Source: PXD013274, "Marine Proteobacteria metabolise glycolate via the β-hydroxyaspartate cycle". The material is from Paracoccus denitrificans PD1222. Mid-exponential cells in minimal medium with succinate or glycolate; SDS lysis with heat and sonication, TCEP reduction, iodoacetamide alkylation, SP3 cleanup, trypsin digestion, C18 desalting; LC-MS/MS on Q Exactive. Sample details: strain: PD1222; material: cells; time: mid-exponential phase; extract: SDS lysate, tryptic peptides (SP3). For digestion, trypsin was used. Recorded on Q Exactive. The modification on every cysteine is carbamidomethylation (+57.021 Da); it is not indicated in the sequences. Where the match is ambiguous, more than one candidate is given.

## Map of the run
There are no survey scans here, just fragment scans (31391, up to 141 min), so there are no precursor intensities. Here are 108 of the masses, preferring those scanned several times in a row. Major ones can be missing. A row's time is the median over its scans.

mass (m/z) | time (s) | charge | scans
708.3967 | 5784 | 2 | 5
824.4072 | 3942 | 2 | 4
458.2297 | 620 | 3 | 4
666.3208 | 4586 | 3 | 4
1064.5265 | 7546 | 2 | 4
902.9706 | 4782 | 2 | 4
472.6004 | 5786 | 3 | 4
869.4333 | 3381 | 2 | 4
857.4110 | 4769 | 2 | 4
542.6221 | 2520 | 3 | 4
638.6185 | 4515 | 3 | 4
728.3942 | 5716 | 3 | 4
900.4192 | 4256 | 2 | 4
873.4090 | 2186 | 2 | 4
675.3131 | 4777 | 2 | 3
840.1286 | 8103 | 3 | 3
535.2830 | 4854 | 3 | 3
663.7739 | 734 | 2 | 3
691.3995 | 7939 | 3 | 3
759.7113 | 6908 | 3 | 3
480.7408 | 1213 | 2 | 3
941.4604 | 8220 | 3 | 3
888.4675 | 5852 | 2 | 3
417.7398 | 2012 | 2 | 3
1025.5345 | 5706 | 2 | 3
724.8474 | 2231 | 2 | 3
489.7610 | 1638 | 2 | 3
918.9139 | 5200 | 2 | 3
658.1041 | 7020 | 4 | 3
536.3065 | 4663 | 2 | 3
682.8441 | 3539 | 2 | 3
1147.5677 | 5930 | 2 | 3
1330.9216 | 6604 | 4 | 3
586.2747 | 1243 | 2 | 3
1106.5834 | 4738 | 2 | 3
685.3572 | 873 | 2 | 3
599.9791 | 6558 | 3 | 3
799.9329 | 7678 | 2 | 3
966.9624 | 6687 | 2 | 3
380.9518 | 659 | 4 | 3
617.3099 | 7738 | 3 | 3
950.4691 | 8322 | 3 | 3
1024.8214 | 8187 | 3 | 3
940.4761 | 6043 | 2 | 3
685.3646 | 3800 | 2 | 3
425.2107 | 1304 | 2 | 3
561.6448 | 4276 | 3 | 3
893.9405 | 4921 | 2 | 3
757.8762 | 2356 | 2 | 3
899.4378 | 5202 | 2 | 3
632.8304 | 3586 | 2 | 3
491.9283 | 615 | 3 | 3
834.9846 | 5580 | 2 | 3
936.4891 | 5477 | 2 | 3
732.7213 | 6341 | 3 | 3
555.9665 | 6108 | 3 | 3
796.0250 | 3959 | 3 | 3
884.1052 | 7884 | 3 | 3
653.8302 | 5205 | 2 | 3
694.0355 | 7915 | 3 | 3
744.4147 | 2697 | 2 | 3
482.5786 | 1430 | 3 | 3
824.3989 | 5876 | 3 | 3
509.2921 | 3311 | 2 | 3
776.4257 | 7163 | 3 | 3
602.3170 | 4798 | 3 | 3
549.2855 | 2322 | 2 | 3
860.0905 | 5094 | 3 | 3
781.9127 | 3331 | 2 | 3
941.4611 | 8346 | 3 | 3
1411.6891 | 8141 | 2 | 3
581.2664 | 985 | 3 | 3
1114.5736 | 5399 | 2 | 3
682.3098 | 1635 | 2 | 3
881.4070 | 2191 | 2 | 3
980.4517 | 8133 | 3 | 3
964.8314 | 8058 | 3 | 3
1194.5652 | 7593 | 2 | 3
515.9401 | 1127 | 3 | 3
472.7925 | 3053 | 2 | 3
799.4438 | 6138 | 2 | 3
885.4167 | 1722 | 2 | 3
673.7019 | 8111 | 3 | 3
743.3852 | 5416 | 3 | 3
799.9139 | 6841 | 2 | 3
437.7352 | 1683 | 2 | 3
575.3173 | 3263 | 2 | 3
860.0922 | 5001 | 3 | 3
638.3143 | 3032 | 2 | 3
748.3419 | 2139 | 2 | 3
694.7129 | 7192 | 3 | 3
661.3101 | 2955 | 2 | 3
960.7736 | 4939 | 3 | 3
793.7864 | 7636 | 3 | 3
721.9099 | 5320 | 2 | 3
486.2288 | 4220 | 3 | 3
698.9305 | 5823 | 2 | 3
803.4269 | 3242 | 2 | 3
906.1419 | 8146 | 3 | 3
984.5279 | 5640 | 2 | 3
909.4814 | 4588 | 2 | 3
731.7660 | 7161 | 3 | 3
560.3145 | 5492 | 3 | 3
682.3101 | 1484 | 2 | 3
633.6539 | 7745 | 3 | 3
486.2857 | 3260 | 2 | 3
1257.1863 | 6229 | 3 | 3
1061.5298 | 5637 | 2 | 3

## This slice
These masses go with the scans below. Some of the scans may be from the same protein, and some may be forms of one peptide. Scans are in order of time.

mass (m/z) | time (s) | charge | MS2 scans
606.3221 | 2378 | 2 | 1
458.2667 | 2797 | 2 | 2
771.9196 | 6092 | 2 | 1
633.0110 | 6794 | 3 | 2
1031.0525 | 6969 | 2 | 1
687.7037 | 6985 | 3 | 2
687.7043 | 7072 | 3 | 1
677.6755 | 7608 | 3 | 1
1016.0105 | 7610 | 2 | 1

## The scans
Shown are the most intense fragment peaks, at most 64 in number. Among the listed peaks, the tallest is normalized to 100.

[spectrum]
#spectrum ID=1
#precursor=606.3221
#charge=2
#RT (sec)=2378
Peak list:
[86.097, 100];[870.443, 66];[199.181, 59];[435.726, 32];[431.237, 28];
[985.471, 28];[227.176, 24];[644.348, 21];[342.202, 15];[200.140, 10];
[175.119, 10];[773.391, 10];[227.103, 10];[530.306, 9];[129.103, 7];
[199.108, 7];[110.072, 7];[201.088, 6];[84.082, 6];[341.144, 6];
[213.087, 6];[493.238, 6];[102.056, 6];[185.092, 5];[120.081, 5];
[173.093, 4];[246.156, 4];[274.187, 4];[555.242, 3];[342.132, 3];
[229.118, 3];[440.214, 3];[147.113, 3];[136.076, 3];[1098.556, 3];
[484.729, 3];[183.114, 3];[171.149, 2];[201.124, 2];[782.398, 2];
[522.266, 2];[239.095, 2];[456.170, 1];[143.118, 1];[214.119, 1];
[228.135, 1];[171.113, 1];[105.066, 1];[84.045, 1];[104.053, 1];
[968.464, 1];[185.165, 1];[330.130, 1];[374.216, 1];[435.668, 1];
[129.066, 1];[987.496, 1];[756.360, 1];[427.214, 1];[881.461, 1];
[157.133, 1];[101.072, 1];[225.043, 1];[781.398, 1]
Potential peptides:
1. LLDPENVGQAR (prob. 99%)
From: Phospholipase/Carboxylesterase (Pden_3946, A1B918)
Explained peaks:
ion	m/z
y1 +R	175.119
y2 +A	246.156
y3 +Q	374.216
y4 +G	431.237
y5 +V	530.306
y6 +N	644.348
y7 +E	773.391
y8 +P	870.443
y8++	435.726
y9 +D	985.471
y9++	493.238
y10 +L	1098.556
b2 +LL	227.176
b3 +D	342.202
y7-NH3	756.360
y8-NH3++	427.214
y9-NH3++	484.729
a2	199.181
int DP-CO	185.092
int PE-CO	199.108
int LD-CO	201.124
int DP	213.087
int NV	214.119
int PE	227.103
int LD	229.118
int PEN	341.144
int DPE	342.132
int PENV	440.214
int DPEN	456.170
imm E-H2O	84.045
imm L/I	86.097
imm Q	101.072
imm E	102.056

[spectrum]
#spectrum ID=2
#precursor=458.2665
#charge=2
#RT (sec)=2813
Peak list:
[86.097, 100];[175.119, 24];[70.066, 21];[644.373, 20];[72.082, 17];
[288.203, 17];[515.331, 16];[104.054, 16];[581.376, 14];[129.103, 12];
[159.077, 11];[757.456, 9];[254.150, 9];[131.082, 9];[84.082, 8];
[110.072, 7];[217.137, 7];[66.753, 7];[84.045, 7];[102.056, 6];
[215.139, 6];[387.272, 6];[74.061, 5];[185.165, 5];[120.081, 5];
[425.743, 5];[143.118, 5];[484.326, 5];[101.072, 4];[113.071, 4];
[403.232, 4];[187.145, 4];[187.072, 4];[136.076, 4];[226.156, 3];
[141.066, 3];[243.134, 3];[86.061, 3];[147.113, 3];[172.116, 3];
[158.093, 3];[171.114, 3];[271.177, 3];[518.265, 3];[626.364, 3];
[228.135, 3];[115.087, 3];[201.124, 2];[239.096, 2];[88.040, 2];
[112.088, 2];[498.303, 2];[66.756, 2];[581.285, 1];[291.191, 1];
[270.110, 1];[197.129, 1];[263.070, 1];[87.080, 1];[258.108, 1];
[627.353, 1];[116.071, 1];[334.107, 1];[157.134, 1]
Potential peptides:
1. GTLEQVLR (prob. 99%)
From: Ribonuclease (Pden_1792, A1B2Z5)
Explained peaks:
ion	m/z
y1 +R	175.119
y2 +L	288.203
y3 +V	387.272
y4 +Q	515.331
y5 +E	644.373
y6 +L	757.456
b2 +GT	159.077
y1-NH3	158.093
y2-NH3	271.177
y4-NH3	498.303
y5-H2O	626.364
y5-NH3	627.353
b2-H2O	141.066
b3-H2O	254.150
a2	131.082
int TL-CO	187.145
int TL-H2O	197.129
int TL	215.139
int QV	228.135
int LE	243.134
int EQ	258.108
imm V	72.082
imm T	74.061
imm E-H2O	84.045
imm L/I	86.097
imm Q	101.072
imm E	102.056
imm R-NH3	112.088

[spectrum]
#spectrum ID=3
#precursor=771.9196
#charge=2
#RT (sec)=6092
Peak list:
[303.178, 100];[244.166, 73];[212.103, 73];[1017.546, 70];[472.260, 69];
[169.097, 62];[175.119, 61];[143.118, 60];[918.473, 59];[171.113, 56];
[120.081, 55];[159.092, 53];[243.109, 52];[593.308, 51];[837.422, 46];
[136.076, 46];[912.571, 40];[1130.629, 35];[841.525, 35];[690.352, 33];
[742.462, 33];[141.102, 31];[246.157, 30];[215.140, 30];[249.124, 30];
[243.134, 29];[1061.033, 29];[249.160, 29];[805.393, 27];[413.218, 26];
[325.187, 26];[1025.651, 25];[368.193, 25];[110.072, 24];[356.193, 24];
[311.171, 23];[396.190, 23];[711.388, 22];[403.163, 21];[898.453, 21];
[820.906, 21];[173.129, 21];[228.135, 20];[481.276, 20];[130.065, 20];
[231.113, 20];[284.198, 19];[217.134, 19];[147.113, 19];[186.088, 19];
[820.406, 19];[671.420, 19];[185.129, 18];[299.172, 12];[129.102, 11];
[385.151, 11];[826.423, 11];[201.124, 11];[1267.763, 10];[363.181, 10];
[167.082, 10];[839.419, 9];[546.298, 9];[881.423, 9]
Potential peptides:
1. GLGGQIVIDFAPMPK (prob. 99%)
From: Ribonuclease (Pden_1792, A1B2Z5)
Explained peaks:
ion	m/z
y1 +K	147.113
y2 +P	244.166
y4 +PM	472.260
y7 +DFA	805.393
y8 +I	918.473
y9 +V	1017.546
y10 +I	1130.629
b2 +GL	171.113
b3 +G	228.135
b5 +GQ	413.218
y1-H2O	129.102
b5-NH3	396.190
a2	143.118
int GGQ	243.109
int GQI	299.172
int LGGQ	356.193
imm F	120.081

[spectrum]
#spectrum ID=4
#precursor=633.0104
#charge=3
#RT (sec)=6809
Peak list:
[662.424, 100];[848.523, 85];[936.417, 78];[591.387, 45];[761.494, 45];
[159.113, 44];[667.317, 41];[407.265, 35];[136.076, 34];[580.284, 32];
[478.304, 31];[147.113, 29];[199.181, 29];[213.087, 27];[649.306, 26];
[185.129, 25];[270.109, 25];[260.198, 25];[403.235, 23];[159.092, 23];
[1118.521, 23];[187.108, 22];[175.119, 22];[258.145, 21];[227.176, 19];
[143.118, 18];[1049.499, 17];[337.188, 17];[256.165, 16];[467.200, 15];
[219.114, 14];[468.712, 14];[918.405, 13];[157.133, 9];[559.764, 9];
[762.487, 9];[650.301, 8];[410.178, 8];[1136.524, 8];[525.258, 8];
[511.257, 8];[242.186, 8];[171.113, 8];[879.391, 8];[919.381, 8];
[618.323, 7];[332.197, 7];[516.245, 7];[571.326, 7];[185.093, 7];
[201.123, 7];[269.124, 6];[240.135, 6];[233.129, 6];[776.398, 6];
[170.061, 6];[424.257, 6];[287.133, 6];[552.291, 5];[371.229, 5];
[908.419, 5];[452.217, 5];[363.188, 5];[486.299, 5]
Potential peptides:
1. NTGHGISPDGLSVALAFLK (prob. 99%)
From: Phospholipase/Carboxylesterase (Pden_3946, A1B918)
Explained peaks:
ion	m/z
y1 +K	147.113
y2 +L	260.198
y3 +F	407.265
y4 +A	478.304
y5 +L	591.387
y6 +A	662.424
y7 +V	761.494
y8 +S	848.523
b4	410.178
b5 +G	467.200
b6 +I	580.284
b7 +S	667.317
b9 +PD	879.391
b10 +G	936.417
b10++	468.712
b11 +L	1049.499
b11++	525.258
b12 +S	1136.524
y2-H2O	242.186
b7-H2O	649.306
b10-H2O	918.405
b10-NH3	919.381
b11-H2O++	516.245
b12-H2O	1118.521
b12-H2O++	559.764
a6	552.291
a10	908.419
int GI-CO	143.118
int AL-CO	157.133
int SV-CO	159.113
int GI	171.113
int SP	185.093
int AL	185.129
int SV	187.108
int IS	201.123
int PD	213.087
int AF	219.114
int GIS-H2O	240.135
int ALA	256.165
int GIS	258.145
int PDG	270.109
int LAF	332.197
int LSVA	371.229
int ALAF	403.235

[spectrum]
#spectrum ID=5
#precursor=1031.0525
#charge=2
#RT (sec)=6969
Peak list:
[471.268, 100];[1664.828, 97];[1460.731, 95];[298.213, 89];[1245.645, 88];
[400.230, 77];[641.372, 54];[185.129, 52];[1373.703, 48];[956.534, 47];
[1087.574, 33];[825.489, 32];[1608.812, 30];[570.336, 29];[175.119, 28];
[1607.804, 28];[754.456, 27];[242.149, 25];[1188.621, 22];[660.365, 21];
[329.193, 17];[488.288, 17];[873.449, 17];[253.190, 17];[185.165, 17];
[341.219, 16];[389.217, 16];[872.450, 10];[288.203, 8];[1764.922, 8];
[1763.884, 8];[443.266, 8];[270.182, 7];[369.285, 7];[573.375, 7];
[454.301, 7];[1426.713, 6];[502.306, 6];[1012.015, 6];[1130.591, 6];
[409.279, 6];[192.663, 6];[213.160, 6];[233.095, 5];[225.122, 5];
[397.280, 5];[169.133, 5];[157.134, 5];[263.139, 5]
Potential peptides:
1. LALVGFSQGTMMALAVAPQR (prob. 99%)
From: Phospholipase/Carboxylesterase (Pden_3946, A1B918)
Explained peaks:
ion	m/z
y1 +R	175.119
y3 +PQ	400.230
y4 +A	471.268
y5 +V	570.336
y6 +A	641.372
y7 +L	754.456
y8 +A	825.489
y9 +M	956.534
y10 +M	1087.574
y11 +T	1188.621
y12 +G	1245.645
y13 +Q	1373.703
y14 +S	1460.731
y15 +F	1607.804
y16 +G	1664.828
y17 +V	1763.884
b2 +LA	185.129
b3 +L	298.213
b4 +V	397.280
b5 +G	454.301
y17-H2O++	873.449
a2	157.134
a4	369.285
int LV-CO	185.165
int LV	213.160
int TM	233.095
int AVA	242.149
int LVG	270.182
int ALVG	341.219
y15 iso1	1608.812

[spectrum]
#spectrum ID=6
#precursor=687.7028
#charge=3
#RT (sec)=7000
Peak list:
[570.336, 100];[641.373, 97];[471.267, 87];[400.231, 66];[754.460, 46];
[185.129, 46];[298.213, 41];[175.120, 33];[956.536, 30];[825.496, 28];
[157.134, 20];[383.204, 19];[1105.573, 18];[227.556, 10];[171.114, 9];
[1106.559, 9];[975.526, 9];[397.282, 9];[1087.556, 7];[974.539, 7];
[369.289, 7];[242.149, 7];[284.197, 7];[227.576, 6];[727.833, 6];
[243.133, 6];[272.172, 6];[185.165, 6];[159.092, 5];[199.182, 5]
The same neutral mass as scan 5, at another charge. The peaks in common include that scan's y1, y3, y4, y5, y6, y7, y8 and y9.
Potential peptides:
1. LALVGFSQGTMMALAVAPQR (prob. 99%)
From: Phospholipase/Carboxylesterase (Pden_3946, A1B918)
Explained peaks:
ion	m/z
y1 +R	175.120
y3 +PQ	400.231
y4 +A	471.267
y5 +V	570.336
y6 +A	641.373
y7 +L	754.460
y8 +A	825.496
y9 +M	956.536
b2 +LA	185.129
b3 +L	298.213
b4 +V	397.282
b10	974.539
b11 +M	1105.573
y3-NH3	383.204
a2	157.134
a4	369.289
int AV	171.114
int AVA	242.149
int ALV	284.197

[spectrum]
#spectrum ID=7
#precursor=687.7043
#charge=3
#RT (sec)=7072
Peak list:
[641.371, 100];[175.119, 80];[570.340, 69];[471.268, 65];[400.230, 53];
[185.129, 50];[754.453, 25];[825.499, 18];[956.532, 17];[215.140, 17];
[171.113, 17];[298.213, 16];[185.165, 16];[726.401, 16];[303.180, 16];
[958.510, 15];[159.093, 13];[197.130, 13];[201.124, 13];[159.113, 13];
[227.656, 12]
The same neutral mass as scan 5, in a different charge state, but 2 min later. Recurring here: that scan's y1, y3, y4, y5, y6, y7, y8 and y9.
Potential peptides:
1. LALVGFSQGTMMALAVAPQR (prob. 99%)
From: Phospholipase/Carboxylesterase (Pden_3946, A1B918)
Explained peaks:
ion	m/z
y1 +R	175.119
y2 +Q	303.180
y3 +P	400.230
y4 +A	471.268
y5 +V	570.340
y6 +A	641.371
y7 +L	754.453
y8 +A	825.499
y9 +M	956.532
b2 +LA	185.129
b3 +L	298.213
int AV	171.113

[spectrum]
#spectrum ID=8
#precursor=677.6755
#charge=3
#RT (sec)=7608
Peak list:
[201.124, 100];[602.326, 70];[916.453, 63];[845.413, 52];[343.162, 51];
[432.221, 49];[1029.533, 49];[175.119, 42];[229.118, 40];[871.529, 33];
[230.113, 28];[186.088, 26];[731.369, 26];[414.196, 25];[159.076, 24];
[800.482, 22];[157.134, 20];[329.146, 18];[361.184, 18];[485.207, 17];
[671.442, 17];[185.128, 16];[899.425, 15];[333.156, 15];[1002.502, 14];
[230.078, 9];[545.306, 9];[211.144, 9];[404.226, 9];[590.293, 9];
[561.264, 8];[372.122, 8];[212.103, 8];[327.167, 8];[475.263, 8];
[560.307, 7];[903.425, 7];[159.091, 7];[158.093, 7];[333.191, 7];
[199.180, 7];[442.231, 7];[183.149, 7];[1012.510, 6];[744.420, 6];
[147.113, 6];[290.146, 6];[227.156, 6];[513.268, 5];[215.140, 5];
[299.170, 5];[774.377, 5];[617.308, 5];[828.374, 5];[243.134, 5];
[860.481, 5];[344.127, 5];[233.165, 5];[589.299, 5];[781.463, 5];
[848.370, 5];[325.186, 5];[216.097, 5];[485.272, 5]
Potential peptides:
1. DINAFLDNVLANEGLAADR (prob. 99%)
From: Phospholipase/Carboxylesterase (Pden_3946, A1B918)
Explained peaks:
ion	m/z
y1 +R	175.119
y2 +D	290.146
y3 +A	361.184
y4 +A	432.221
y5 +L	545.306
y6 +G	602.326
y7 +E	731.369
y8 +N	845.413
y9 +A	916.453
y10 +L	1029.533
b2 +DI	229.118
b3 +N	343.162
b4 +A	414.196
b5 +F	561.264
b8 +LDN	903.425
y1-NH3	158.093
y9-NH3	899.425
y10-NH3	1012.510
a2	201.124
int LA-CO	157.134
int LA	185.128
int NA	186.088
int DN	230.078
int INA	299.170
int DNV	329.146
int NAF	333.156
int LDNV	442.231

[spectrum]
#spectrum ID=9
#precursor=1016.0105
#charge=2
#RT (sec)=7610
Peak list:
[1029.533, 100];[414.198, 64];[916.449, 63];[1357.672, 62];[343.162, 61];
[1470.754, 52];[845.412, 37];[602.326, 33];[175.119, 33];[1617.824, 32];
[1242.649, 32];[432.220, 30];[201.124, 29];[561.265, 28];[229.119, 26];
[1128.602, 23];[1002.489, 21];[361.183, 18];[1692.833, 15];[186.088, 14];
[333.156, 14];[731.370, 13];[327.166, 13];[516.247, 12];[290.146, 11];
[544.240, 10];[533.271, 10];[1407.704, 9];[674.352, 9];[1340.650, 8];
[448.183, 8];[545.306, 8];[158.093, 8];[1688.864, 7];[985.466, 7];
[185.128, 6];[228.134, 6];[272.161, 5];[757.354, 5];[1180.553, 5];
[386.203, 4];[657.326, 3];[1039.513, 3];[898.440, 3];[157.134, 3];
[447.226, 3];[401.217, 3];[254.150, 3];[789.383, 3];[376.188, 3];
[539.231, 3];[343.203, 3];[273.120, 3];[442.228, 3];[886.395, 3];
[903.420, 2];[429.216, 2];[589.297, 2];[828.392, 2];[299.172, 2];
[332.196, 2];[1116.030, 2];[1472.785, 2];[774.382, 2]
Same neutral mass as scan 8, in a different charge state and at about the same time. Shared peaks include that scan's y3, y4, y5, y6, y7, y8, y9 and y10.
Potential peptides:
1. DINAFLDNVLANEGLAADR (prob. 99%)
From: Phospholipase/Carboxylesterase (Pden_3946, A1B918)
Explained peaks:
ion	m/z
y1 +R	175.119
y2 +D	290.146
y3 +A	361.183
y4 +A	432.220
y5 +L	545.306
y6 +G	602.326
y7 +E	731.370
y8 +N	845.412
y9 +A	916.449
y10 +L	1029.533
y11 +V	1128.602
y12 +N	1242.649
y13 +D	1357.672
y14 +L	1470.754
y15 +F	1617.824
y16 +A	1688.864
b2 +DI	229.119
b3 +N	343.162
b4 +A	414.198
b5 +F	561.265
b6 +L	674.352
b7 +D	789.383
b8 +N	903.420
b9 +V	1002.489
y1-NH3	158.093
y2-NH3	273.120
y8-NH3	828.392
y9-H2O	898.440
y13-NH3	1340.650
b5-NH3	544.240
b6-NH3	657.326
b8-NH3	886.395
b9-NH3	985.466
a2	201.124
a4	386.203
a5	533.271
int LA-CO	157.134
int LA	185.128
int NA	186.088
int IN	228.134
int INA	299.172
int AFL	332.196
int NAF	333.156
int FLD	376.188
int LDNV	442.228
int AFLD	447.226

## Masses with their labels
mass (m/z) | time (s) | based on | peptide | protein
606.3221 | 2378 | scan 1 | LLDPENVGQAR | Phospholipase/Carboxylesterase (A1B918)
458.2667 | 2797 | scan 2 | GTLEQVLR | Ribonuclease (A1B2Z5)
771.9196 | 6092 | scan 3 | GLGGQIVIDFAPMPK | Ribonuclease (A1B2Z5)
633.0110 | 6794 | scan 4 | NTGHGISPDGLSVALAFLK | Phospholipase/Carboxylesterase (A1B918)
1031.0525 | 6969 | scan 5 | LALVGFSQGTMMALAVAPQR | Phospholipase/Carboxylesterase (A1B918)
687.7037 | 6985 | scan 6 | LALVGFSQGTMMALAVAPQR | Phospholipase/Carboxylesterase (A1B918)
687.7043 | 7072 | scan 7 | LALVGFSQGTMMALAVAPQR | Phospholipase/Carboxylesterase (A1B918)
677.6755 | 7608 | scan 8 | DINAFLDNVLANEGLAADR | Phospholipase/Carboxylesterase (A1B918)
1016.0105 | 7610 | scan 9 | DINAFLDNVLANEGLAADR | Phospholipase/Carboxylesterase (A1B918)

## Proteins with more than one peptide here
- Scans 1, 4, 5, 6, 7, 8 and 9: 4 peptides of Phospholipase/Carboxylesterase (Pden_3946, A1B918). These scans cover residues 90-128, 142-152 and 194-212 of its 219 residues.
- Scans 2 and 3: 2 peptides of Ribonuclease (Pden_1792, A1B2Z5). These scans cover residues 286-300 and 304-311 of its 353 residues.